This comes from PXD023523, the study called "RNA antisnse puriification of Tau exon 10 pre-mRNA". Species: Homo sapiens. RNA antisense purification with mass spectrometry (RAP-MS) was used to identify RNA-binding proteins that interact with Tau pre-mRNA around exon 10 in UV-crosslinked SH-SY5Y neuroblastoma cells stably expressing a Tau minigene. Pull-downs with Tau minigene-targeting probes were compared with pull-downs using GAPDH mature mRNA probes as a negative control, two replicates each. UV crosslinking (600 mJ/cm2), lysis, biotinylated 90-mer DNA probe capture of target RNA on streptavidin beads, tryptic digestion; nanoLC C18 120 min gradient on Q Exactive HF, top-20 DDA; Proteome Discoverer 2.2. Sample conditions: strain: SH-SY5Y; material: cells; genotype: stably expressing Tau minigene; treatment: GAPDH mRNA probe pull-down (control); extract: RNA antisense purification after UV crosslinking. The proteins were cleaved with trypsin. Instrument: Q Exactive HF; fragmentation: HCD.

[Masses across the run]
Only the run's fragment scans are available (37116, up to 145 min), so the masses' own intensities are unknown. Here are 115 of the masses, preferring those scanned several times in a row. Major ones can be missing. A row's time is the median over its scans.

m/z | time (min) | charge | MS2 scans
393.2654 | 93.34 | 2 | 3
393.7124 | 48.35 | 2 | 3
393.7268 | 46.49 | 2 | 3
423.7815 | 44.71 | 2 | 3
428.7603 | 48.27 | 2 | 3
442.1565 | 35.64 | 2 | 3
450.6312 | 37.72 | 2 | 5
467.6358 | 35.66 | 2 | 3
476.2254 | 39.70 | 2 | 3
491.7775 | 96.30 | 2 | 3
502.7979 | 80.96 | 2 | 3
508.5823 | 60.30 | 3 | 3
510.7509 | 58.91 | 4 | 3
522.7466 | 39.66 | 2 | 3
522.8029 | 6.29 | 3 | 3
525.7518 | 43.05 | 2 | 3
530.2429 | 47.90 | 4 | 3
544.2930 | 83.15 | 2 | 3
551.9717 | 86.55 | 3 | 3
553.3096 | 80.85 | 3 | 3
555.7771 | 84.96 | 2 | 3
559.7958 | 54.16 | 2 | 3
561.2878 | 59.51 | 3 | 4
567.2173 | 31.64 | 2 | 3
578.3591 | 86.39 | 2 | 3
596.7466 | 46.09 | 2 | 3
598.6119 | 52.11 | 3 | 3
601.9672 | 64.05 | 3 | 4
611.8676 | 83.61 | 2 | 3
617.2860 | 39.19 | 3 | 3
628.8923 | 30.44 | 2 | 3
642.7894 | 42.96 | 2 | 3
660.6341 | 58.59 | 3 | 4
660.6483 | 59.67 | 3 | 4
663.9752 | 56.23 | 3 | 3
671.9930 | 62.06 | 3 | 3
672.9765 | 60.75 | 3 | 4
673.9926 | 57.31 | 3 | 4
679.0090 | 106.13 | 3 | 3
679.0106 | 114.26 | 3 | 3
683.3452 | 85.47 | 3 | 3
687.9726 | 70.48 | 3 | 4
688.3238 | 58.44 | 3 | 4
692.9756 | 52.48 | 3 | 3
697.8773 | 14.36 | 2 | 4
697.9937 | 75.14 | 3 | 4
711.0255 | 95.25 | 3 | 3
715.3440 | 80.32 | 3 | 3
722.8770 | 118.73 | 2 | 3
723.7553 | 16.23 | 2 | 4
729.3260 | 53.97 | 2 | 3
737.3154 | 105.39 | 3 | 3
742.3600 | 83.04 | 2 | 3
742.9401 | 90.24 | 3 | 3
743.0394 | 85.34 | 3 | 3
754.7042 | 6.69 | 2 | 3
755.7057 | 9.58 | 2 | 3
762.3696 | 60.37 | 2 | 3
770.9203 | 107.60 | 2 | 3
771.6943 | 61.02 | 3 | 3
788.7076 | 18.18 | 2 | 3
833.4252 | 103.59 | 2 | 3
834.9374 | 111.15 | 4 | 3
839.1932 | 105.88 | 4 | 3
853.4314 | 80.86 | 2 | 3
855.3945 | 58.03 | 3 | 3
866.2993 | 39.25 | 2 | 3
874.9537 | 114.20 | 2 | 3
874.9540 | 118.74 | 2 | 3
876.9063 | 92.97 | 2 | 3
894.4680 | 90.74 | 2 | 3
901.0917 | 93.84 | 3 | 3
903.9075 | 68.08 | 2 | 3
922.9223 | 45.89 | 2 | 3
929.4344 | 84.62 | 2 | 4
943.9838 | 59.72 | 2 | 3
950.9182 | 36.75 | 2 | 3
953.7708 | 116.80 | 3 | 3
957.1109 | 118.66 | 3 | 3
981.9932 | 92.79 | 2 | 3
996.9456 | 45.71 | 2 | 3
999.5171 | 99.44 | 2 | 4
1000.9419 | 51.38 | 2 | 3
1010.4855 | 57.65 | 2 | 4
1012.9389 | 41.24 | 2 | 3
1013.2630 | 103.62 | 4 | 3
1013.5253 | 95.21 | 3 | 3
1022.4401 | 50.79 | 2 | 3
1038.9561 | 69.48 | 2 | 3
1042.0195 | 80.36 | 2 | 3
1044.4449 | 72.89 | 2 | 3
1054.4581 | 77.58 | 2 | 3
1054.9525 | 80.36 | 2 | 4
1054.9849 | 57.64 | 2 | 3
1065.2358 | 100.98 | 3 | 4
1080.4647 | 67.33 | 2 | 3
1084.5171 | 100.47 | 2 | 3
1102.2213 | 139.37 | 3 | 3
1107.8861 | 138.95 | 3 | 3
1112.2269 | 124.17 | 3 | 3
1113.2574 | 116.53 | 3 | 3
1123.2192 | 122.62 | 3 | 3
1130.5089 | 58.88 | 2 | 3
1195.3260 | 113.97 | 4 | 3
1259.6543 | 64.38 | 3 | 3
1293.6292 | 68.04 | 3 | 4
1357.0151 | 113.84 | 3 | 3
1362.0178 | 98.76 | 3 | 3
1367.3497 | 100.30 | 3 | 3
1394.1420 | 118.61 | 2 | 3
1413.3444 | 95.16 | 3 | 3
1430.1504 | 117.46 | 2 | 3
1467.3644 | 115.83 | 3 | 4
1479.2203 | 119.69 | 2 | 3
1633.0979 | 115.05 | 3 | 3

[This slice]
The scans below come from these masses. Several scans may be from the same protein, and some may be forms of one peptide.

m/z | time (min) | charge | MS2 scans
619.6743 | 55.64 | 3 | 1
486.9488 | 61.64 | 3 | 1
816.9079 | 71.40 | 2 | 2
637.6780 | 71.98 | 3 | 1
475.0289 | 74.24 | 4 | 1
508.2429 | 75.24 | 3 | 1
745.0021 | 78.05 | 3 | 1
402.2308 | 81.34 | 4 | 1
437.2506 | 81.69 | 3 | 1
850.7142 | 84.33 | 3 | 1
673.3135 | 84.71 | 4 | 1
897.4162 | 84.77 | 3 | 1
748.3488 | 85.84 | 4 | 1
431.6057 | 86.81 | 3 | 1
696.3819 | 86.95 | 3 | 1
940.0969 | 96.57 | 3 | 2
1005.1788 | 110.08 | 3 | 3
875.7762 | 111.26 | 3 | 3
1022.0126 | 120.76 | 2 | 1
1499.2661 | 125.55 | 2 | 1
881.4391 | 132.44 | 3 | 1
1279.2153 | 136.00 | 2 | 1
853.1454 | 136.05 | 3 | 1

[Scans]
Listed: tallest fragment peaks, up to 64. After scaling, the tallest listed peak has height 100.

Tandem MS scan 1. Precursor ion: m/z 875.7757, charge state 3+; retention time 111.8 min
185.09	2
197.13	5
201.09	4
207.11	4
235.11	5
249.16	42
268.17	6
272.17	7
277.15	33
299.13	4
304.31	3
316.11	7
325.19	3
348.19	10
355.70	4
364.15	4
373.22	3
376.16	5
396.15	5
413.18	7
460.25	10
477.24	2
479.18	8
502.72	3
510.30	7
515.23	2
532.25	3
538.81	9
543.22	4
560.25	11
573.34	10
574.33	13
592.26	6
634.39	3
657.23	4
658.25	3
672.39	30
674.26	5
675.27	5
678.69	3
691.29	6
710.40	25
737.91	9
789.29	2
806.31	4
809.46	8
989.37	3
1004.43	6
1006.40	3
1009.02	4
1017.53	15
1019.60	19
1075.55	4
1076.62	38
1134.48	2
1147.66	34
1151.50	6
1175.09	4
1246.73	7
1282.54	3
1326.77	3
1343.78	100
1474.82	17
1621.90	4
Peptide candidates:
1. IYAEDPSNNFMPVAGPLVHLSTPR (confidence 0.99)
Source protein: Methylcrotonoyl-CoA carboxylase subunit alpha, mitochondrial (MCCC1, Q96RQ3)
Explained peaks:
| m/z | ion |
|---|---|
| 272.17 | y2 +PR |
| 373.22 | y3 +T |
| 460.25 | y4 +S |
| 573.34 | y5 +L |
| 710.40 | y6 +H |
| 355.70 | y6^2 |
| 809.46 | y7 +V |
| 1019.60 | y9 +PL |
| 510.30 | y9^2 |
| 1076.62 | y10 +G |
| 538.81 | y10^2 |
| 1147.66 | y11 +A |
| 574.33 | y11^2 |
| 1246.73 | y12 +V |
| 1343.78 | y13 +P |
| 672.39 | y13^2 |
| 1474.82 | y14 +M |
| 737.91 | y14^2 |
| 1621.90 | y15 +F |
| 1017.53 | y19^2 |
| 1175.09 | y22^2 +AED |
| 277.15 | b2 +IY |
| 348.19 | b3 +A |
| 477.24 | b4 +E |
| 592.26 | b5 +D |
| 1004.43 | b9 |
| 1151.50 | b10 +F |
| 1282.54 | b11 +M |
| 1009.02 | y19-17^2 |
| 1134.48 | b10-17 |
| 249.16 | a2 |
| 185.09 | internal PS |
| 197.13 | internal PV |
| 201.09 | internal AE |
| 207.11 | internal YA-28 |
| 235.11 | internal YA |
| 268.17 | internal PVA |
| 299.13 | internal PSN |
| 316.11 | internal AED |
| 325.19 | internal PVAG |
| 364.15 | internal YAE |
| 376.16 | internal NNF |
| 413.18 | internal PSNN |
| 479.18 | internal YAED |
| 560.25 | internal PSNNF |
| 691.29 | internal PSNNFM |

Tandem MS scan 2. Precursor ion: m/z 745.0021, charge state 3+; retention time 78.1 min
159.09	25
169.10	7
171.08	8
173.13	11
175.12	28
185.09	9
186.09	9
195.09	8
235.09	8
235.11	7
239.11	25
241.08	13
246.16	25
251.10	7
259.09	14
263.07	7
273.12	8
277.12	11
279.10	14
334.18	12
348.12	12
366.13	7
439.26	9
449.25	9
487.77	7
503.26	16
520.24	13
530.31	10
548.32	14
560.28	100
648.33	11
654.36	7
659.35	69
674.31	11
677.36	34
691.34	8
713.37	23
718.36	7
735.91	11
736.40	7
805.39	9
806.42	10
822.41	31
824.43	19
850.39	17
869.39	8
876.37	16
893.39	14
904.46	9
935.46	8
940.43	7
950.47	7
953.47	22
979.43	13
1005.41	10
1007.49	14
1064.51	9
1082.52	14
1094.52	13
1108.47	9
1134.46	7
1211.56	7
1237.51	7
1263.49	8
Peptide candidates:
1. HTPLVEFEEEESDK(carb)RESE (confidence 0.90)
Source protein: Methylcrotonoyl-CoA carboxylase subunit alpha, mitochondrial (MCCC1, Q96RQ3)
Explained peaks:
| m/z | ion |
|---|---|
| 235.09 | y2 +SE |
| 520.24 | y4 +RE |
| 691.34 | y5 +K(carb) |
| 893.39 | y7 +SD |
| 239.11 | b2 +HT |
| 449.25 | b4 +PL |
| 548.32 | b5 +V |
| 677.36 | b6 +E |
| 824.43 | b7 +F |
| 953.47 | b8 +E |
| 1082.52 | b9 +E |
| 1211.56 | b10 +E |
| 674.31 | y5-17 |
| 876.37 | y7-17 |
| 1005.41 | y8-17 |
| 1134.46 | y9-17 |
| 1263.49 | y10-17 |
| 530.31 | b5-18 |
| 659.35 | b6-18 |
| 806.42 | b7-18 |
| 935.46 | b8-18 |
| 1064.51 | b9-18 |
| 439.26 | internal PLVE |

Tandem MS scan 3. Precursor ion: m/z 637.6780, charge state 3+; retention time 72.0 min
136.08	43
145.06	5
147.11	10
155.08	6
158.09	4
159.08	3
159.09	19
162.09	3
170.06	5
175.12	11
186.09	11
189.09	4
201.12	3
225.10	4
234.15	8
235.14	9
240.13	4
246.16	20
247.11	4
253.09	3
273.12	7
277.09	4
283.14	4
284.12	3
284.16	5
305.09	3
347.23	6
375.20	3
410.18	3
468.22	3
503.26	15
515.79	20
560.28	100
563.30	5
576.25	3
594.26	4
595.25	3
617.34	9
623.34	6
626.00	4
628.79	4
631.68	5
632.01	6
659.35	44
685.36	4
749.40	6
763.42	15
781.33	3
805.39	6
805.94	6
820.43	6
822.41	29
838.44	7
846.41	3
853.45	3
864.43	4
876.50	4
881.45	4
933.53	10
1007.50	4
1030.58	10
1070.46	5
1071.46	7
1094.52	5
Peptide candidates:
1. EK(carb)IKSDHPGISITDLSK (confidence 0.60)
2. (carb)-EKIKSDHPGISITDLSK (confidence 0.30)
Same sequence; the site is what is uncertain.
Source protein: FACT complex subunit SSRP1 (SSRP1, Q08945)
Explained peaks for the first candidate:
| m/z | ion |
|---|---|
| 147.11 | y1 +K |
| 234.15 | y2 +S |
| 347.23 | y3 +L |
| 563.30 | y5 +TD |
| 763.42 | y7 +SI |
| 876.50 | y8 +I |
| 933.53 | y9 +G |
| 1030.58 | y10 +P |
| 515.79 | y10^2 |
| 685.36 | y13^2 +SDH |
| 749.40 | y14^2 +K |
| 805.94 | y15^2 +I |
| 881.45 | b7 |
| 283.14 | b2-18 |
| 284.12 | b2-17 |
| 864.43 | b7-17 |
| 853.45 | a7 |
| 631.68 | prec-18^3 |
| 632.01 | prec-17^3 |
| 468.22 | internal KSDH |

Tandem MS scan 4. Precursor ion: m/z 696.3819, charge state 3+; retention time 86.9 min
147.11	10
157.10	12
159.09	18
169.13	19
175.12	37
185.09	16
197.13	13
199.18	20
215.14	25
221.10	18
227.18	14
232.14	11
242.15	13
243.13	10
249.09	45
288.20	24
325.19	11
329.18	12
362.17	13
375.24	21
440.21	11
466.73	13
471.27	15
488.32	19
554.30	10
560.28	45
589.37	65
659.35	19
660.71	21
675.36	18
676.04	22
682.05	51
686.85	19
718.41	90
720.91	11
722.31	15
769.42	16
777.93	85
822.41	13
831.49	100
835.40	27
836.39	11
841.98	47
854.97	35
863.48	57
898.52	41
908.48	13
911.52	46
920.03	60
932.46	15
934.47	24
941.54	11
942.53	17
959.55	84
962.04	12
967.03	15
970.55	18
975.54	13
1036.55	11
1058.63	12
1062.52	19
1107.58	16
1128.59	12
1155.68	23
Peptide candidates:
1. M(ox)TLK(carb)NREPVQLETLSIR (confidence 0.90)
Source protein: Small nuclear ribonucleoprotein Sm D1 (SNRPD1, P62314)
Explained peaks:
| m/z | ion |
|---|---|
| 175.12 | y1 +R |
| 288.20 | y2 +I |
| 375.24 | y3 +S |
| 488.32 | y4 +L |
| 589.37 | y5 +T |
| 718.41 | y6 +E |
| 831.49 | y7 +L |
| 959.55 | y8 +Q |
| 1058.63 | y9 +V |
| 1155.68 | y10 +P |
| 720.91 | y12^2 +RE |
| 777.93 | y13^2 +N |
| 863.48 | y14^2 +K(carb) |
| 920.03 | y15^2 +L |
| 970.55 | y16^2 +T |
| 249.09 | b2 +M(ox)T |
| 362.17 | b3 +L |
| 932.46 | b7 |
| 466.73 | b7^2 |
| 1128.59 | b9 +PV |
| 941.54 | y8-18 |
| 942.53 | y8-17 |
| 471.27 | y8-18^2 |
| 769.42 | y13-17^2 |
| 854.97 | y14-17^2 |
| 911.52 | y15-17^2 |
| 962.04 | y16-17^2 |
| 185.09 | b2-64 |
| 221.10 | a2 |
| 169.13 | internal PV-28 |
| 197.13 | internal PV |
| 215.14 | internal TL |
| 242.15 | internal QL |
| 243.13 | internal LE |
| 325.19 | internal PVQ |

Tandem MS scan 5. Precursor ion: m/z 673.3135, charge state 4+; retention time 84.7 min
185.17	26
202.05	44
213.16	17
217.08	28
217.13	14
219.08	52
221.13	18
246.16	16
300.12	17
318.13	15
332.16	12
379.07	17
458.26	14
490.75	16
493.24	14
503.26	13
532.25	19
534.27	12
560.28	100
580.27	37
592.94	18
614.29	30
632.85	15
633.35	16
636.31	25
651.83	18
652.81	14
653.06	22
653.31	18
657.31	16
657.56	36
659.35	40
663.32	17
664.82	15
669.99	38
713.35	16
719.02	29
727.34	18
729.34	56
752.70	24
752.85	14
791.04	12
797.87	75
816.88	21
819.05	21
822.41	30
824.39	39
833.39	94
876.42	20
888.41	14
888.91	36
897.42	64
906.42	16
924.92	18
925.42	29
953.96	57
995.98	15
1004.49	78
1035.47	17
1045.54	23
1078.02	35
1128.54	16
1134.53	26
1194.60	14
Peptide candidates:
1. AM(ox)TDTFTLQAHDQFSPFSSSSGRR (confidence 0.99)
Source protein: Methylcrotonoyl-CoA carboxylase subunit alpha, mitochondrial (MCCC1, Q96RQ3)
Explained peaks:
| m/z | ion |
|---|---|
| 490.75 | y9^2 |
| 534.27 | y10^2 +S |
| 729.34 | y13^2 +DQF |
| 797.87 | y14^2 +H |
| 532.25 | y14^3 |
| 833.39 | y15^2 +A |
| 953.96 | y17^2 +LQ |
| 636.31 | y17^3 |
| 1004.49 | y18^2 +T |
| 669.99 | y18^3 |
| 1078.02 | y19^2 +F |
| 719.02 | y19^3 |
| 1128.54 | y20^2 +T |
| 752.70 | y20^3 |
| 791.04 | y21^3 +D |
| 219.08 | b2 +AM(ox) |
| 663.32 | y12-17^2 |
| 824.39 | y15-18^2 |
| 888.41 | y16-18^2 |
| 888.91 | y16-17^2 |
| 995.98 | y18-17^2 |
| 657.31 | prec-64^4 |
| 897.42 | prec^3 |
| 217.08 | internal TD |
| 300.12 | internal TDT-18 |
| 318.13 | internal TDT |
| 332.16 | internal FSP |
| 657.56 | prec-64^4 M+1 |

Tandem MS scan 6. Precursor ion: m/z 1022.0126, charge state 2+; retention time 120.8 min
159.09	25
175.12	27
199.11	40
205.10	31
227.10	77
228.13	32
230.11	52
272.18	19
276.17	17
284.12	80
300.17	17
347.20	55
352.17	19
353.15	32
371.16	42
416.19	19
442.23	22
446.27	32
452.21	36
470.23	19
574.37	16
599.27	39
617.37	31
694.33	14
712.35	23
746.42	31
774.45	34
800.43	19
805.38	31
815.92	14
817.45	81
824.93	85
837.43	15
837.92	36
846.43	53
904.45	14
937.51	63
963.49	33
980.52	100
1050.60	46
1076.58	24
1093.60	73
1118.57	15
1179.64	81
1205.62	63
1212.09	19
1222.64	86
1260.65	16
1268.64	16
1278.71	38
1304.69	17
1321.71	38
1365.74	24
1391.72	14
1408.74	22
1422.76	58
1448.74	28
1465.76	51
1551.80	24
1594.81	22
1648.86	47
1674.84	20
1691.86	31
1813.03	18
Peptide candidates:
1. FGFPEGSVELYAEK(carb)VATR (confidence 0.90)
Source protein: Small ribosomal subunit protein uS3 (RPS3, P23396)
Explained peaks:
| m/z | ion |
|---|---|
| 175.12 | y1 +R |
| 276.17 | y2 +T |
| 347.20 | y3 +A |
| 446.27 | y4 +V |
| 617.37 | y5 +K(carb) |
| 746.42 | y6 +E |
| 817.45 | y7 +A |
| 980.52 | y8 +Y |
| 1093.60 | y9 +L |
| 1222.64 | y10 +E |
| 1321.71 | y11 +V |
| 1408.74 | y12 +S |
| 1465.76 | y13 +G |
| 1594.81 | y14 +E |
| 1691.86 | y15 +P |
| 846.43 | y15^2 |
| 205.10 | b2 +FG |
| 352.17 | b3 +F |
| 800.43 | y7-17 |
| 963.49 | y8-17 |
| 1076.58 | y9-17 |
| 1205.62 | y10-17 |
| 1304.69 | y11-17 |
| 1391.72 | y12-17 |
| 1448.74 | y13-17 |
| 1674.84 | y15-17 |
| 837.43 | y15-18^2 |
| 837.92 | y15-17^2 |
| 199.11 | internal PE-28 |
| 227.10 | internal PE |
| 284.12 | internal PEG |
| 371.16 | internal PEGS |
| 470.23 | internal PEGSV |
| 599.27 | internal PEGSVE |

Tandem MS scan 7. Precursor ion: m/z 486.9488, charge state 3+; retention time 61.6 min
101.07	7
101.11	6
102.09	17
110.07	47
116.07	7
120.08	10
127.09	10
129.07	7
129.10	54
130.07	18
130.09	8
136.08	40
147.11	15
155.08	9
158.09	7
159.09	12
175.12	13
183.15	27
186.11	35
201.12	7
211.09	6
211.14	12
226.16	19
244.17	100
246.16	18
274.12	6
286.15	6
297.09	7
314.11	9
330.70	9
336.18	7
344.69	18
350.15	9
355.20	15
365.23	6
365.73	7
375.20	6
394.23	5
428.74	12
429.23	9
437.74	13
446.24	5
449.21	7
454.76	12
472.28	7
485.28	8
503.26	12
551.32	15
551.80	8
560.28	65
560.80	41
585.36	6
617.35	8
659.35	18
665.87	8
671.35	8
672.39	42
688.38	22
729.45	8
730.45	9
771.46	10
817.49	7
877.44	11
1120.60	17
Peptide candidates:
1. KPLPDHVSIVEPK (confidence 0.99)
Source protein: Small ribosomal subunit protein uS3 (RPS3, P23396)
Explained peaks:
| m/z | ion |
|---|---|
| 147.11 | y1 +K |
| 244.17 | y2 +P |
| 472.28 | y4 +VE |
| 585.36 | y5 +I |
| 672.39 | y6 +S |
| 771.46 | y7 +V |
| 454.76 | y8^2 +H |
| 1120.60 | y10 +PD |
| 560.80 | y10^2 |
| 617.35 | y11^2 +L |
| 665.87 | y12^2 +P |
| 226.16 | b2 +KP |
| 551.32 | b5 +LPD |
| 688.38 | b6 +H |
| 344.69 | b6^2 |
| 394.23 | b7^2 +V |
| 437.74 | b8^2 +S |
| 129.10 | y1-18 |
| 130.09 | y1-17 |
| 355.20 | y3-18 |
| 551.80 | y10-18^2 |
| 671.35 | b6-17 |
| 336.18 | b6-17^2 |
| 428.74 | b8-18^2 |
| 429.23 | b8-17^2 |
| 485.28 | b9-18^2 |
| 101.11 | a1 |
| 183.15 | internal PL-28 |
| 201.12 | internal SI |
| 211.14 | internal PL |
| 350.15 | internal PDH |
| 449.21 | internal PDHV |
| 560.28 | internal PLPDH |
| 659.35 | internal PLPDHV |
| 110.07 | imm. H |

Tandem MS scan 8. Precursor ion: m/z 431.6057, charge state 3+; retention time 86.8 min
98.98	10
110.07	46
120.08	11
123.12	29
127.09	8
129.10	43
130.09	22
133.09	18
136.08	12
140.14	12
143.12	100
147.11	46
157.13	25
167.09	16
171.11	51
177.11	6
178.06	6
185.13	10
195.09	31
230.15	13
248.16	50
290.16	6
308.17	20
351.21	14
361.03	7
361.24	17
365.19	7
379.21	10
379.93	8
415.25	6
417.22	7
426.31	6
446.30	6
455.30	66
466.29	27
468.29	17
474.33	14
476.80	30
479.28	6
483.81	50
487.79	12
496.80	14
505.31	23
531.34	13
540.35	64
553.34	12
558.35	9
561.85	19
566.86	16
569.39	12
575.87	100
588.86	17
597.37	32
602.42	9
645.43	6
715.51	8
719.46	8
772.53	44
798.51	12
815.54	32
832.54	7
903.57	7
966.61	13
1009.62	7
Peptide candidates:
1. VALGHGLK(carb)LLTK (confidence 0.45)
2. (carb)-VALGHGLKLLTK (confidence 0.10)
Same sequence; the site is what is uncertain.
Source protein: FACT complex subunit SSRP1 (SSRP1, Q08945), if the peptide is right
Explained peaks for the first candidate:
| m/z | ion |
|---|---|
| 147.11 | y1 +K |
| 248.16 | y2 +T |
| 361.24 | y3 +L |
| 474.33 | y4 +L |
| 645.43 | y5 +K(carb) |
| 815.54 | y7 +GL |
| 476.80 | y8^2 +H |
| 1009.62 | y9 +G |
| 505.31 | y9^2 |
| 561.85 | y10^2 +L |
| 597.37 | y11^2 +A |
| 171.11 | b2 +VA |
| 129.10 | y1-18 |
| 130.09 | y1-17 |
| 230.15 | y2-18 |
| 798.51 | y7-17 |
| 468.29 | y8-17^2 |
| 496.80 | y9-17^2 |
| 553.34 | y10-17^2 |
| 588.86 | y11-17^2 |
| 143.12 | a2 |
| 157.13 | internal AL-28 |
| 167.09 | internal GH-28 |
| 185.13 | internal AL |
| 195.09 | internal GH |
| 308.17 | internal LGH |
| 365.19 | internal LGHG |
| 379.21 | internal ALGH |
| 455.30 | internal GLK(carb)L |
| 110.07 | imm. H |

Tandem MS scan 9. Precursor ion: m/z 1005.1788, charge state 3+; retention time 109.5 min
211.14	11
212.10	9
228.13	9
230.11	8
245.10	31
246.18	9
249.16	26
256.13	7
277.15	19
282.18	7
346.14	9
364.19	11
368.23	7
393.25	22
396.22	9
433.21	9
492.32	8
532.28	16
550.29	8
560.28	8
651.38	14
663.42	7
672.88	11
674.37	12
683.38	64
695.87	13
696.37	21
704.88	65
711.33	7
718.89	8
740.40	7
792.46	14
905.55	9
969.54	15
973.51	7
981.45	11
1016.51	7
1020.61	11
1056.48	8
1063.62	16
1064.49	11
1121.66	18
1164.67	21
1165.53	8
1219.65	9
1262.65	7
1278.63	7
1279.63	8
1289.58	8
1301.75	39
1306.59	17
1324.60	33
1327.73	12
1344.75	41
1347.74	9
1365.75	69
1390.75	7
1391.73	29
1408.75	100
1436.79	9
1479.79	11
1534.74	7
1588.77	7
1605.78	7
Peptide candidates:
1. YLSSVSSQETQGGPLAPM(ox)TGTIEK(carb)VFVK (confidence 0.85)
2. YLSSVSSQETQGGPLAP(ox)MTGTIEK(carb)VFVK (confidence 0.05)
Same sequence; the site is what is uncertain.
Source protein: Methylcrotonoyl-CoA carboxylase subunit alpha, mitochondrial (MCCC1, Q96RQ3)
Explained peaks for the first candidate:
| m/z | ion |
|---|---|
| 246.18 | y2 +VK |
| 393.25 | y3 +F |
| 492.32 | y4 +V |
| 663.42 | y5 +K(carb) |
| 792.46 | y6 +E |
| 905.55 | y7 +I |
| 1063.62 | y9 +GT |
| 1164.67 | y10 +T |
| 1408.75 | y12 +PM(ox) |
| 704.88 | y12^2 |
| 1479.79 | y13 +A |
| 740.40 | y13^2 |
| 277.15 | b2 +YL |
| 364.19 | b3 +S |
| 550.29 | b5 +SV |
| 981.45 | b9 |
| 1324.60 | b13 |
| 1534.74 | b15 +PL |
| 1605.78 | b16 +A |
| 1344.75 | y12-64 |
| 1390.75 | y12-18 |
| 1391.73 | y12-17 |
| 672.88 | y12-64^2 |
| 695.87 | y12-18^2 |
| 696.37 | y12-17^2 |
| 433.21 | b4-18 |
| 532.28 | b5-18 |
| 1064.49 | b10-18 |
| 1306.59 | b13-18 |
| 249.16 | a2 |
| 211.14 | internal PL |
| 212.10 | internal GGP |
| 230.11 | internal TQ |
| 245.10 | internal PM(ox) |
| 282.18 | internal PLA |
| 346.14 | internal PM(ox)T |

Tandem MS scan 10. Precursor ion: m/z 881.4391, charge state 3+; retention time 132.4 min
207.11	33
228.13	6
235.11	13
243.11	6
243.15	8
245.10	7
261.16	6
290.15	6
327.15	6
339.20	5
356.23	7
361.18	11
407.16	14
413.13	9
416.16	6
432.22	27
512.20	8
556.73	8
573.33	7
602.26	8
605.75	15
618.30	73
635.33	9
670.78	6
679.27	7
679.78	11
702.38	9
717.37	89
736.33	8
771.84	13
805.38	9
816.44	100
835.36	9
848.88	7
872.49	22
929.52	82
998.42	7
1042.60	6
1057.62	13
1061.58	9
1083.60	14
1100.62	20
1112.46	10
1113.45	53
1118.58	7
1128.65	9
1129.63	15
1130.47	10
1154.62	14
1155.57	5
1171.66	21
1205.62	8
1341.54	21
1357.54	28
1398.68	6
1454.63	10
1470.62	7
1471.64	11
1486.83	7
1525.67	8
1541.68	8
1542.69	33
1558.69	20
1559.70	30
Peptide candidates:
1. QGDEVSVHYDPMIAK(carb)LVVWAADR (confidence 0.90)
Source protein: Methylcrotonoyl-CoA carboxylase subunit alpha, mitochondrial (MCCC1, Q96RQ3)
Explained peaks:
| m/z | ion |
|---|---|
| 290.15 | y2 +DR |
| 361.18 | y3 +A |
| 432.22 | y4 +A |
| 618.30 | y5 +W |
| 717.37 | y6 +V |
| 816.44 | y7 +V |
| 929.52 | y8 +L |
| 1100.62 | y9 +K(carb) |
| 1171.66 | y10 +A |
| 1130.47 | b10 |
| 736.33 | b13^2 +PMI |
| 1542.69 | b14 +A |
| 771.84 | b14^2 |
| 1083.60 | y9-17 |
| 1154.62 | y10-17 |
| 413.13 | b4-17 |
| 512.20 | b5-17 |
| 835.36 | b8-17 |
| 998.42 | b9-17 |
| 1112.46 | b10-18 |
| 1113.45 | b10-17 |
| 556.73 | b10-18^2 |
| 605.75 | b11-17^2 |
| 1341.54 | b12-17 |
| 670.78 | b12-18^2 |
| 1454.63 | b13-17 |
| 1525.67 | b14-17 |
| 848.88 | b15-17^2 |
| 243.15 | internal AK(carb) |
| 356.23 | internal IAK(carb) |
| 416.16 | internal HYD |

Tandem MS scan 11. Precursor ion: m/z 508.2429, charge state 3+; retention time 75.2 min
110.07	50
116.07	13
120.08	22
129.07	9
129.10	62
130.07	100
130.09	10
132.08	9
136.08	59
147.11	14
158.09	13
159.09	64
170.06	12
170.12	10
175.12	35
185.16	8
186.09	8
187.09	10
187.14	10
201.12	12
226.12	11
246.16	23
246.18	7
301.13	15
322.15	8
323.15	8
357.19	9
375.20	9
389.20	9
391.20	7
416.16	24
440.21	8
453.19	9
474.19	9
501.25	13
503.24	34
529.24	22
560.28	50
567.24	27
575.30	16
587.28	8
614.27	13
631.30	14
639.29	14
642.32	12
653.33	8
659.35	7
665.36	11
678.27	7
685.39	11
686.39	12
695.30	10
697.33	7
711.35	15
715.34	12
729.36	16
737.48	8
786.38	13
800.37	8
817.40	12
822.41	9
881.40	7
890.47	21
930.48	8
Peptide candidates:
1. LDYHISVQNMM(ox)R (confidence 0.90)
2. LDYHISVQNM(ox)MR (confidence 0.10)
Same sequence; the site is what is uncertain.
Source protein: ATP synthase peripheral stalk subunit b, mitochondrial (ATP5PB, P24539)
Explained peaks for the first candidate:
| m/z | ion |
|---|---|
| 175.12 | y1 +R |
| 322.15 | y2 +M(ox) |
| 453.19 | y3 +M |
| 567.24 | y4 +N |
| 695.30 | y5 +Q |
| 881.40 | y7 +SV |
| 529.24 | b4 |
| 642.32 | b5 +I |
| 729.36 | b6 +S |
| 158.09 | y1-17 |
| 389.20 | y3-64 |
| 503.24 | y4-64 |
| 631.30 | y5-64 |
| 678.27 | y5-17 |
| 817.40 | y7-64 |
| 930.48 | y8-64 |
| 639.29 | y10-17^2 |
| 711.35 | b6-18 |
| 201.12 | a2 |
| 501.25 | a4 |
| 416.16 | internal DYH |
| 110.07 | imm. H |
| 136.08 | imm. Y |

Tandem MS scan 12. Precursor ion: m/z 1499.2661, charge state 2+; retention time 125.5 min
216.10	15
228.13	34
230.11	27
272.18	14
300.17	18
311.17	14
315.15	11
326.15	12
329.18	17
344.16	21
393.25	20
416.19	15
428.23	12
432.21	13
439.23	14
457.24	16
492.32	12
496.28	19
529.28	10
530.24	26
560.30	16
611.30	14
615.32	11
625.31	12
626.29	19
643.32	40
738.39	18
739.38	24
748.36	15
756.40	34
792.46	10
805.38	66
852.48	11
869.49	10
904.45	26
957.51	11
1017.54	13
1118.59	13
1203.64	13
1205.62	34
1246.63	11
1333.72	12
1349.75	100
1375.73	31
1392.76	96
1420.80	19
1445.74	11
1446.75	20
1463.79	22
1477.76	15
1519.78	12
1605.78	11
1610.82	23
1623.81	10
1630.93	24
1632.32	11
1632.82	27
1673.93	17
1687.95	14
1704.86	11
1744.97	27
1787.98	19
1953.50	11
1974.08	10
Peptide candidates:
1. YLSSVSSQETQGGPLAPMTGTIEK(carb)VFVK (confidence 0.40)
Source protein: Methylcrotonoyl-CoA carboxylase subunit alpha, mitochondrial (MCCC1, Q96RQ3), if the peptide is right
Explained peaks:
| m/z | ion |
|---|---|
| 393.25 | y3 +FVK |
| 492.32 | y4 +V |
| 792.46 | y6 +EK(carb) |
| 1392.76 | y12 |
| 1463.79 | y13 +A |
| 1673.93 | y15 +PL |
| 1787.98 | y17 +GG |
| 1605.78 | b16 |
| 1375.73 | y12-17 |

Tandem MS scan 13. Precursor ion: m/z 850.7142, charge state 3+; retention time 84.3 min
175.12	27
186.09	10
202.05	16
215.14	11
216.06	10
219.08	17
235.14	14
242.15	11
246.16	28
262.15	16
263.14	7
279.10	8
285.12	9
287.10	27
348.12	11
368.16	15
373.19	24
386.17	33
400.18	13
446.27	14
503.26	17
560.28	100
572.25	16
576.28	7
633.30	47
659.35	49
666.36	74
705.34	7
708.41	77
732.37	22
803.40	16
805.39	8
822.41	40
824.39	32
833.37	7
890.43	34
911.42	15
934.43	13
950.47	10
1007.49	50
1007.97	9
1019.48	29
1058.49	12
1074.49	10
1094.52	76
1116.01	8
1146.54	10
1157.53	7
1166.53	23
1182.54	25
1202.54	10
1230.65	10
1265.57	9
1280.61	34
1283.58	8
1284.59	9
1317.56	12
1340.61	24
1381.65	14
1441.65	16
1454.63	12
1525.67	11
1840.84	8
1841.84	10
Peptide candidates: unknown

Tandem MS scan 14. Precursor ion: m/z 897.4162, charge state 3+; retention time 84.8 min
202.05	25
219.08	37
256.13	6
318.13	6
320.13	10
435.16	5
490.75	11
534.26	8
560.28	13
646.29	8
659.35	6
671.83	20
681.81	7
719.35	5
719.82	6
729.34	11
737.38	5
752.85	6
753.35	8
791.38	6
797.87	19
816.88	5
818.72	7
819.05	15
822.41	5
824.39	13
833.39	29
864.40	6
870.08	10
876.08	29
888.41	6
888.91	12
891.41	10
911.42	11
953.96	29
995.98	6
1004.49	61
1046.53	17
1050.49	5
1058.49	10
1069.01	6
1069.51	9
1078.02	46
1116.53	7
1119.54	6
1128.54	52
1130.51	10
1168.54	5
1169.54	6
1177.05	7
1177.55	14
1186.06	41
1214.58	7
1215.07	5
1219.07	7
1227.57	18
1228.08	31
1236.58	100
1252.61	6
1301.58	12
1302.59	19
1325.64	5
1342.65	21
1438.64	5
The same neutral mass as scan 5, in a different charge state and at about the same time. Recurring here: that scan's y10^2, y13^2, y14^2, y15^2, y17^2, y18^2, y19^2 and y20^2.
Peptide candidates:
1. AM(ox)TDTFTLQAHDQFSPFSSSSGRR (confidence 0.99)
Source protein: Methylcrotonoyl-CoA carboxylase subunit alpha, mitochondrial (MCCC1, Q96RQ3)
Explained peaks:
| m/z | ion |
|---|---|
| 490.75 | y9^2 |
| 534.26 | y10^2 +S |
| 1214.58 | y11 +F |
| 1342.65 | y12 +Q |
| 671.83 | y12^2 |
| 729.34 | y13^2 +D |
| 797.87 | y14^2 +H |
| 833.39 | y15^2 +A |
| 953.96 | y17^2 +LQ |
| 1004.49 | y18^2 +T |
| 1078.02 | y19^2 +F |
| 1128.54 | y20^2 +T |
| 1186.06 | y21^2 +D |
| 1236.58 | y22^2 +T |
| 219.08 | b2 +AM(ox) |
| 320.13 | b3 +T |
| 435.16 | b4 +D |
| 719.35 | y7-17 |
| 1050.49 | y10-17 |
| 1325.64 | y12-17 |
| 824.39 | y15-18^2 |
| 888.41 | y16-18^2 |
| 888.91 | y16-17^2 |
| 995.98 | y18-17^2 |
| 1069.01 | y19-18^2 |
| 1069.51 | y19-17^2 |
| 1119.54 | y20-18^2 |
| 1177.05 | y21-18^2 |
| 1177.55 | y21-17^2 |
| 1227.57 | y22-18^2 |
| 1228.08 | y22-17^2 |
| 1301.58 | y23-17^2 |
| 256.13 | b3-64 |
| 876.08 | prec-64^3 |
| 891.41 | prec-18^3 |
| 318.13 | internal TDT |

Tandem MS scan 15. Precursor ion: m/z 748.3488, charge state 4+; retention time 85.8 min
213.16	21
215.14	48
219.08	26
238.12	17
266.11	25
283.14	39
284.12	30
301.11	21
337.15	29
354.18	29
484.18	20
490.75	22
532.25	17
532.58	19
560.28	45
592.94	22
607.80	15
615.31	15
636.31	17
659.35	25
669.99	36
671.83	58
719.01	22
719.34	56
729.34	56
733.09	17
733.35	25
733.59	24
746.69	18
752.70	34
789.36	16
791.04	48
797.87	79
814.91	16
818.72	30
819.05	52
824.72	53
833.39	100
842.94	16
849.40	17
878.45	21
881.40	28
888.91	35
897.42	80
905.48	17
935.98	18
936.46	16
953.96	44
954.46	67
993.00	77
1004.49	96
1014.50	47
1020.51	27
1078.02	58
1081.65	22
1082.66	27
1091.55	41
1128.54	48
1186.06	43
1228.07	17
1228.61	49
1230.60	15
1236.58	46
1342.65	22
Compared with scan 14, this peptide measures about 300.14 Da heavier. Recurring here: scan 14's y14^2, y15^2, y17^2, y18^2, y19^2, y20^2, y21^2 and y22^2.
Peptide candidates:
1. EK(carb)AM(ox)TDTFTLQAHDQFSPFSSSSGRR (confidence 0.85)
Source protein: Methylcrotonoyl-CoA carboxylase subunit alpha, mitochondrial (MCCC1, Q96RQ3)
Explained peaks:
| m/z | ion |
|---|---|
| 490.75 | y9^2 |
| 607.80 | y11^2 +FS |
| 1342.65 | y12 +Q |
| 671.83 | y12^2 |
| 729.34 | y13^2 +D |
| 797.87 | y14^2 +H |
| 532.25 | y14^3 |
| 833.39 | y15^2 +A |
| 897.42 | y16^2 +Q |
| 953.96 | y17^2 +L |
| 636.31 | y17^3 |
| 1004.49 | y18^2 +T |
| 669.99 | y18^3 |
| 1078.02 | y19^2 +F |
| 719.01 | y19^3 |
| 1128.54 | y20^2 +T |
| 752.70 | y20^3 |
| 1186.06 | y21^2 +D |
| 791.04 | y21^3 |
| 1236.58 | y22^2 +T |
| 824.72 | y22^3 |
| 719.34 | y7-17 |
| 789.36 | y14-17^2 |
| 1228.07 | y22-17^2 |
| 283.14 | b2-18 |
| 284.12 | b2-17 |
| 354.18 | b3-18 |
| 215.14 | internal TL |
| 219.08 | internal AM(ox) |
| 532.58 | y14^3 M+1 |
| 954.46 | y17^2 M+1 |

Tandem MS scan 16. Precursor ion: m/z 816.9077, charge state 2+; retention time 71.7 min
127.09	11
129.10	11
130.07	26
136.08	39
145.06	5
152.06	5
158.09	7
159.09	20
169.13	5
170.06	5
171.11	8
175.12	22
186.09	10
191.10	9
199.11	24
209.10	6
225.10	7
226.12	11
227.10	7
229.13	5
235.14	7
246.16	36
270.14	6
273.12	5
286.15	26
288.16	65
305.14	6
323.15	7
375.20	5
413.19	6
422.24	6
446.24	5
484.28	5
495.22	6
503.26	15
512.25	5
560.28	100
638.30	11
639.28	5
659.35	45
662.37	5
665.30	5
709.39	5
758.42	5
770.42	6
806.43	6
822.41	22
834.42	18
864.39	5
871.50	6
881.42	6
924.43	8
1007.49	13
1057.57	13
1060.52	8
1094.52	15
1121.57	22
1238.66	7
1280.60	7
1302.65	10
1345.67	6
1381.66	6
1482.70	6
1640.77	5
Peptide candidates:
1. GGK(carb)PEPPAM(ox)PQPVPTA (confidence 0.40)
Source protein: Small ribosomal subunit protein uS3 (RPS3, P23396), if the peptide is right
Explained peaks:
| m/z | ion |
|---|---|
| 191.10 | y2 +TA |
| 288.16 | y3 +P |
| 484.28 | y5 +PV |
| 709.39 | y7 +PQ |
| 1121.57 | y11 |
| 286.15 | b3 +GGK(carb) |
| 512.25 | b5 +PE |
| 924.43 | b9 |
| 1345.67 | b13 |
| 270.14 | y3-18 |
| 1007.49 | y10-17 |
| 1057.57 | y11-64 |
| 495.22 | b5-17 |
| 413.19 | internal PPAM(ox) |
| 422.24 | internal PQPV |
| 638.30 | internal PPAM(ox)PQ |
| 639.28 | internal PEPPAM(ox) |

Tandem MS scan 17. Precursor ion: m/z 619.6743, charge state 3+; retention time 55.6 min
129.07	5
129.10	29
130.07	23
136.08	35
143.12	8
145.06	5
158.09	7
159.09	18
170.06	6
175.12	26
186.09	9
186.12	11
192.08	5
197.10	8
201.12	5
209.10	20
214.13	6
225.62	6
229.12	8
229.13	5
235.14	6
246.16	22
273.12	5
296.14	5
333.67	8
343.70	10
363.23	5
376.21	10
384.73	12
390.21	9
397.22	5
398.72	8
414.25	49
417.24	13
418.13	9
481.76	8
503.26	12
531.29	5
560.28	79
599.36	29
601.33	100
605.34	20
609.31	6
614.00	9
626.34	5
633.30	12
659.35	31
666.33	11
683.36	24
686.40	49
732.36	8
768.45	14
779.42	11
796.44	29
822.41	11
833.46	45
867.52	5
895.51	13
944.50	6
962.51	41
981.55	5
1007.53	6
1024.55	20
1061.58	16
Peptide candidates:
1. GRPSGK(carb)GIVEFSGKPAAR (confidence 0.90)
Source protein: Non-POU domain-containing octamer-binding protein (NONO, Q15233)
Explained peaks:
| m/z | ion |
|---|---|
| 175.12 | y1 +R |
| 246.16 | y2 +A |
| 414.25 | y4 +PA |
| 599.36 | y6 +GK |
| 686.40 | y7 +S |
| 343.70 | y7^2 |
| 833.46 | y8 +F |
| 417.24 | y8^2 |
| 962.51 | y9 +E |
| 481.76 | y9^2 |
| 1061.58 | y10 +V |
| 531.29 | y10^2 |
| 214.13 | b2 +GR |
| 626.34 | b6 |
| 683.36 | b7 +G |
| 796.44 | b8 +I |
| 398.72 | b8^2 |
| 895.51 | b9 +V |
| 1024.55 | b10 +E |
| 158.09 | y1-17 |
| 229.13 | y2-17 |
| 397.22 | y4-17 |
| 944.50 | y9-18 |
| 197.10 | b2-17 |
| 609.31 | b6-17 |
| 666.33 | b7-17 |
| 333.67 | b7-17^2 |
| 779.42 | b8-17 |
| 390.21 | b8-17^2 |
| 1007.53 | b10-17 |
| 768.45 | a8 |
| 867.52 | a9 |
| 614.00 | prec-17^3 |
| 145.06 | internal SG |
| 186.12 | internal GK |
| 201.12 | internal VE-28 |
| 229.12 | internal VE |

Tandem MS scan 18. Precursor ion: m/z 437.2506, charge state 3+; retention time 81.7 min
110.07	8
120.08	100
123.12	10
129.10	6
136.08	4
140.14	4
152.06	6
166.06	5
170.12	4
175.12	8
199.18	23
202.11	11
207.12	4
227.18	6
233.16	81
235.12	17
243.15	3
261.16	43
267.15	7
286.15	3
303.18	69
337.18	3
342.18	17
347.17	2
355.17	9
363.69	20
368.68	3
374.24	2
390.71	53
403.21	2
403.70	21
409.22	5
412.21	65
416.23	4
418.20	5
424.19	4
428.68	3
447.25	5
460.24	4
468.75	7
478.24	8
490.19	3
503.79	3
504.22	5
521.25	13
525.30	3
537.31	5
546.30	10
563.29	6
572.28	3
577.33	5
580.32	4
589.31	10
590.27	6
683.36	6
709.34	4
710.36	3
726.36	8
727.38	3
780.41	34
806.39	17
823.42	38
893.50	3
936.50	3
Peptide candidates:
1. LFLLPHK(carb)DQR (confidence 0.90)
Source protein: FACT complex subunit SSRP1 (SSRP1, Q08945)
Explained peaks:
| m/z | ion |
|---|---|
| 175.12 | y1 +R |
| 303.18 | y2 +Q |
| 418.20 | y3 +D |
| 589.31 | y4 +K(carb) |
| 726.36 | y5 +H |
| 363.69 | y5^2 |
| 823.42 | y6 +P |
| 412.21 | y6^2 |
| 936.50 | y7 +L |
| 468.75 | y7^2 |
| 525.30 | y8^2 +L |
| 261.16 | b2 +LF |
| 374.24 | b3 +L |
| 286.15 | y2-17 |
| 572.28 | y4-17 |
| 709.34 | y5-17 |
| 355.17 | y5-17^2 |
| 806.39 | y6-17 |
| 403.21 | y6-18^2 |
| 403.70 | y6-17^2 |
| 460.24 | y7-17^2 |
| 243.15 | b2-18 |
| 233.16 | a2 |
| 199.18 | internal LL-28 |
| 207.12 | internal PH-28 |
| 227.18 | internal LL |
| 235.12 | internal PH |
| 424.19 | internal HK(carb)D |
| 521.25 | internal PHK(carb)D |
| 110.07 | imm. H |
| 120.08 | imm. F |

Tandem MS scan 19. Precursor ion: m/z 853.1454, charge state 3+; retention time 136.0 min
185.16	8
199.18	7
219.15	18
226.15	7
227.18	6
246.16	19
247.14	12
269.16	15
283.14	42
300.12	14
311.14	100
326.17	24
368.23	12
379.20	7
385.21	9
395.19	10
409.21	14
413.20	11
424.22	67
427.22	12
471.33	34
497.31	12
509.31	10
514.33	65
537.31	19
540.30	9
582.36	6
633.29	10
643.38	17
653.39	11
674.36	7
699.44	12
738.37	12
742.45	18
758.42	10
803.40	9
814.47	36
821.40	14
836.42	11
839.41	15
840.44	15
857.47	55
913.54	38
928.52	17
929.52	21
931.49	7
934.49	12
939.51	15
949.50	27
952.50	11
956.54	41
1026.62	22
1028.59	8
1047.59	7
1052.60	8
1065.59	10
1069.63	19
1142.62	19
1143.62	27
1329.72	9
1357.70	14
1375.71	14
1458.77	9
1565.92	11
Peptide candidates:
1. YFILPDSLPLDTLLVDVEPK(carb)VK (confidence 0.85)
2. YFILPDSLPLDTLLVDVEPKVK(carb) (confidence 0.05)
Same sequence; the site is what is uncertain.
Source protein: Small nuclear ribonucleoprotein Sm D1 (SNRPD1, P62314)
Explained peaks for the first candidate:
| m/z | ion |
|---|---|
| 514.33 | y4 |
| 643.38 | y5 +E |
| 742.45 | y6 +V |
| 857.47 | y7 +D |
| 956.54 | y8 +V |
| 1069.63 | y9 +L |
| 311.14 | b2 +YF |
| 424.22 | b3 +I |
| 537.31 | b4 +L |
| 836.42 | b7 +PDS |
| 949.50 | b8 +L |
| 1375.71 | b12 |
| 497.31 | y4-17 |
| 840.44 | y7-17 |
| 939.51 | y8-17 |
| 1052.60 | y9-17 |
| 931.49 | b8-18 |
| 1357.70 | b12-18 |
| 283.14 | a2 |
| 509.31 | a4 |
| 199.18 | internal IL-28 |
| 227.18 | internal IL |
| 269.16 | internal PK(carb) |
| 300.12 | internal PDS |
| 326.17 | internal LPD |
| 368.23 | internal PK(carb)V |
| 413.20 | internal LPDS |
| 427.22 | internal PLDT |
| 540.30 | internal PLDTL |
| 653.39 | internal PLDTLL |

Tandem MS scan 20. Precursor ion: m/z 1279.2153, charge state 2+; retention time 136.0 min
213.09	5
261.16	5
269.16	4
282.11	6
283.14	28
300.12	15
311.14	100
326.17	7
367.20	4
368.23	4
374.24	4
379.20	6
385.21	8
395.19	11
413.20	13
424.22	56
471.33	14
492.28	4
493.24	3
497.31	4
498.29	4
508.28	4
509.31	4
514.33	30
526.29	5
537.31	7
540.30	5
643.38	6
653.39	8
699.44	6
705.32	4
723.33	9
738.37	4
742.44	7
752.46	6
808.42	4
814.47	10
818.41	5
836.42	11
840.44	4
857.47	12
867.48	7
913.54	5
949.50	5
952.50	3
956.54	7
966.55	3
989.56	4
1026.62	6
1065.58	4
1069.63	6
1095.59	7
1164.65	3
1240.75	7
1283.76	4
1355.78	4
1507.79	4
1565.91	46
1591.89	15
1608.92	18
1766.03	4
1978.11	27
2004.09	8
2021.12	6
The same neutral mass as scan 19, in a different charge state and at about the same time. Shared peaks include that scan's b7, b8, y4, y5, y6, y7, y8 and y9.
Peptide candidates:
1. YFILPDSLPLDTLLVDVEPK(carb)VK (confidence 0.70)
2. YFILPDSLPLDTLLVDVEPKVK(carb) (confidence 0.20)
Same sequence; the site is what is uncertain.
Source protein: Small nuclear ribonucleoprotein Sm D1 (SNRPD1, P62314)
Explained peaks for the first candidate:
| m/z | ion |
|---|---|
| 514.33 | y4 |
| 643.38 | y5 +E |
| 742.44 | y6 +V |
| 857.47 | y7 +D |
| 956.54 | y8 +V |
| 1069.63 | y9 +L |
| 1283.76 | y11 +TL |
| 1608.92 | y14 +PLD |
| 2021.12 | y18 |
| 311.14 | b2 +YF |
| 424.22 | b3 +I |
| 537.31 | b4 +L |
| 836.42 | b7 +PDS |
| 949.50 | b8 +L |
| 497.31 | y4-17 |
| 840.44 | y7-17 |
| 1591.89 | y14-17 |
| 2004.09 | y18-17 |
| 818.41 | b7-18 |
| 283.14 | a2 |
| 509.31 | a4 |
| 808.42 | a7 |
| 213.09 | internal PD |
| 261.16 | internal FI |
| 269.16 | internal PK(carb) |
| 282.11 | internal PDS-18 |
| 300.12 | internal PDS |
| 326.17 | internal LPD |
| 368.23 | internal PK(carb)V |
| 374.24 | internal FIL |
| 413.20 | internal LPDS |
| 540.30 | internal PLDTL |
| 653.39 | internal PLDTLL |

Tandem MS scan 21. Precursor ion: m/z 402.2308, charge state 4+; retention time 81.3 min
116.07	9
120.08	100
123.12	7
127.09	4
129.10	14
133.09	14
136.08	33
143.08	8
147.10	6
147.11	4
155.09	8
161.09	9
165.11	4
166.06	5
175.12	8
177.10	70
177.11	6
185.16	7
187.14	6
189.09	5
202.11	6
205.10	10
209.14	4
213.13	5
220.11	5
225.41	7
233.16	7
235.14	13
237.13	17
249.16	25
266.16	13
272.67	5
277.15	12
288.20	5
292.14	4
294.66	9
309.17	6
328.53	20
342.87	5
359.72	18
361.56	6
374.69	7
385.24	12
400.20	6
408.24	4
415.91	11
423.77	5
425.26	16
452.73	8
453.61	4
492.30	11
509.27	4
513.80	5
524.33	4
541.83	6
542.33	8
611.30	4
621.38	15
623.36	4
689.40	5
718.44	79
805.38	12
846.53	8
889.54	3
Peptide candidates: unassigned

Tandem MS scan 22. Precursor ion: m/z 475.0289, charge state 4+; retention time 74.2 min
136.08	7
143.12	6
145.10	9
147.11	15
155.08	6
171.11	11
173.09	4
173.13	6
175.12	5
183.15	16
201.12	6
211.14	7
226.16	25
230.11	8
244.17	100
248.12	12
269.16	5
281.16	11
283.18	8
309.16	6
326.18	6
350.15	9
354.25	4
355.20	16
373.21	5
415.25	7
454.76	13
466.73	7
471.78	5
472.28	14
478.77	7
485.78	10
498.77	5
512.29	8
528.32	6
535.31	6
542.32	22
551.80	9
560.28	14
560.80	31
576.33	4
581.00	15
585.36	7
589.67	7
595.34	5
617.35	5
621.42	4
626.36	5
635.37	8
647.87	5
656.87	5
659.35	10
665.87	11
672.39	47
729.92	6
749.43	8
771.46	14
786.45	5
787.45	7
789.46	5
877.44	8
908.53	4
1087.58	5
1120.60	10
Against scan 7, the neutral mass is about 438.26 Da heavier. Recurring here: scan 7's y5, y6, y7, y8^2, y10, y10^2, y11^2 and y12^2. Moved by the same mass, divided by the ion's charge: scan 7's b8^2 to 656.87 (b12^2 here).
Peptide candidates:
1. IGPK(carb)KPLPDHVSIVEPK (confidence 0.70)
2. (carb)-IGPKKPLPDHVSIVEPK (confidence 0.10)
3. IGPKK(carb)PLPDHVSIVEPK (confidence 0.05)
Same sequence; the site is what is uncertain.
Source protein: Small ribosomal subunit protein uS3 (RPS3, P23396)
Explained peaks for the first candidate:
| m/z | ion |
|---|---|
| 147.11 | y1 +K |
| 244.17 | y2 +P |
| 373.21 | y3 +E |
| 472.28 | y4 +V |
| 585.36 | y5 +I |
| 672.39 | y6 +S |
| 771.46 | y7 +V |
| 908.53 | y8 +H |
| 454.76 | y8^2 |
| 1120.60 | y10 +PD |
| 560.80 | y10^2 |
| 617.35 | y11^2 +L |
| 665.87 | y12^2 +P |
| 729.92 | y13^2 +K |
| 576.33 | y15^3 +PK(carb) |
| 595.34 | y16^3 +G |
| 171.11 | b2 +IG |
| 656.87 | b12^2 |
| 226.16 | y2-18 |
| 355.20 | y3-18 |
| 551.80 | y10-18^2 |
| 647.87 | b12-18^2 |
| 143.12 | a2 |
| 155.08 | internal GP |
| 173.13 | internal SI-28 |
| 183.15 | internal PL-28 |
| 201.12 | internal SI |
| 211.14 | internal PL |
| 269.16 | internal PK(carb) |
| 326.18 | internal GPK(carb) |
| 350.15 | internal PDH |
| 560.28 | internal PLPDH |
| 659.35 | internal PLPDHV |

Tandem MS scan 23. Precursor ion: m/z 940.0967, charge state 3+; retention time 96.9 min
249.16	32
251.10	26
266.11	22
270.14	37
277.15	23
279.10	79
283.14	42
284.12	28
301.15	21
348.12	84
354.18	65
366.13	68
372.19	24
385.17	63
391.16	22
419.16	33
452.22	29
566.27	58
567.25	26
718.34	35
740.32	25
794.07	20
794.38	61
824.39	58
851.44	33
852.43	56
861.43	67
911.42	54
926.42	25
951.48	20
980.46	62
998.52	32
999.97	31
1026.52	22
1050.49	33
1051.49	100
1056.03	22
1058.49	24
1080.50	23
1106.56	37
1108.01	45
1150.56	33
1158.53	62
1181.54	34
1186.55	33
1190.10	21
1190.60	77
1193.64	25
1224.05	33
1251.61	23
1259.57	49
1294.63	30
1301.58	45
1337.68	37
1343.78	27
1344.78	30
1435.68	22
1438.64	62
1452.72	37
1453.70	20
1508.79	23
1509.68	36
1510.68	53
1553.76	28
Peptide candidates:
1. EK(carb)AMTDTFTLQAHDQFSPFSSSSGR (confidence 0.75)
2. (carb)-EKAMTDTFTLQAHDQFSPFSSSSGR (confidence 0.10)
Same sequence; the site is what is uncertain.
Source protein: Methylcrotonoyl-CoA carboxylase subunit alpha, mitochondrial (MCCC1, Q96RQ3)
Explained peaks for the first candidate:
| m/z | ion |
|---|---|
| 824.39 | y8 |
| 911.42 | y9 +S |
| 1058.49 | y10 +F |
| 1186.55 | y11 +Q |
| 1301.58 | y12 +D |
| 1438.64 | y13 +H |
| 1509.68 | y14 +A |
| 999.97 | y18^2 |
| 1050.49 | y19^2 +T |
| 1108.01 | y20^2 +D |
| 1158.53 | y21^2 +T |
| 1224.05 | y22^2 +M |
| 1259.57 | y23^2 +A |
| 301.15 | b2 +EK(carb) |
| 372.19 | b3 +A |
| 1181.54 | b10 |
| 283.14 | b2-18 |
| 284.12 | b2-17 |
| 354.18 | b3-18 |
| 391.16 | internal DQF |
| 419.16 | internal AMTD |
| 1510.68 | y14 M+1 |

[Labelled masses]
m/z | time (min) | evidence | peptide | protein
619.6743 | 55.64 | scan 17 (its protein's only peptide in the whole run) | GRPSGK(carb)GIVEFSGKPAAR | NONO (rests on one peptide)
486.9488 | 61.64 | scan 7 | KPLPDHVSIVEPK | RPS3
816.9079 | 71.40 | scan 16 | GGK(carb)PEPPAM(ox)PQPVPTA (only a guess) | RPS3, if the peptide is right
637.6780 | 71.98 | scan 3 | EK(carb)IKSDHPGISITDLSK (site uncertain) | SSRP1
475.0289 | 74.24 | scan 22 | IGPK(carb)KPLPDHVSIVEPK (site uncertain) | RPS3
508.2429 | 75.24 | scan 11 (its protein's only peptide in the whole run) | LDYHISVQNMM(ox)R (site uncertain) | ATP5PB (rests on one peptide)
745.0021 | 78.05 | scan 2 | HTPLVEFEEEESDK(carb)RESE | MCCC1
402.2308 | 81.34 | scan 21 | not assigned | -
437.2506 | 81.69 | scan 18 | LFLLPHK(carb)DQR | SSRP1
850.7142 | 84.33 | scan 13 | not assigned | -
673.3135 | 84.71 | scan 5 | AM(ox)TDTFTLQAHDQFSPFSSSSGRR | MCCC1
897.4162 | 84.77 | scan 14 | AM(ox)TDTFTLQAHDQFSPFSSSSGRR | MCCC1
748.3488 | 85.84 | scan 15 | EK(carb)AM(ox)TDTFTLQAHDQFSPFSSSSGRR | MCCC1
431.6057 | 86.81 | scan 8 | VALGHGLK(carb)LLTK (only a guess) | SSRP1, if the peptide is right
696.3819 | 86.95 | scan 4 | M(ox)TLK(carb)NREPVQLETLSIR | SNRPD1
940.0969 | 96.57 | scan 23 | EK(carb)AMTDTFTLQAHDQFSPFSSSSGR (site uncertain) | MCCC1
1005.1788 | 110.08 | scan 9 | YLSSVSSQETQGGPLAPM(ox)TGTIEK(carb)VFVK (site uncertain) | MCCC1
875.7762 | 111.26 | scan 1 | IYAEDPSNNFMPVAGPLVHLSTPR | MCCC1
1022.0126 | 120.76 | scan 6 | FGFPEGSVELYAEK(carb)VATR | RPS3
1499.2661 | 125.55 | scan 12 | YLSSVSSQETQGGPLAPMTGTIEK(carb)VFVK (only a guess) | MCCC1, if the peptide is right
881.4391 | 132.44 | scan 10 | QGDEVSVHYDPMIAK(carb)LVVWAADR | MCCC1
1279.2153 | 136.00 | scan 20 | YFILPDSLPLDTLLVDVEPK(carb)VK (site uncertain) | SNRPD1
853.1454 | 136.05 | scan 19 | YFILPDSLPLDTLLVDVEPK(carb)VK (site uncertain) | SNRPD1

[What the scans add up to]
- Scans 1, 2, 5, 9, 10, 14, 15 and 23: 7 peptides of Methylcrotonoyl-CoA carboxylase subunit alpha, mitochondrial (MCCC1, Q96RQ3). These scans cover residues 386-409, 422-444, 519-544, 636-663 and 708-725 of its 725 residues. Scan 12 may belong here too.
- Scans 3 and 18: 2 peptides of FACT complex subunit SSRP1 (SSRP1, Q08945). These scans cover residues 242-251 and 563-579 of its 709 residues. Scan 8 may belong here too.
- Scans 4, 19 and 20: 2 peptides of Small nuclear ribonucleoprotein Sm D1 (SNRPD1, P62314). These scans cover residues 45-61 and 67-88 of its 119 residues.
- Scans 6, 7 and 22: 3 peptides of Small ribosomal subunit protein uS3 (RPS3, P23396). These scans cover residues 77-94 and 198-214 of its 243 residues. Scan 16 may belong here too.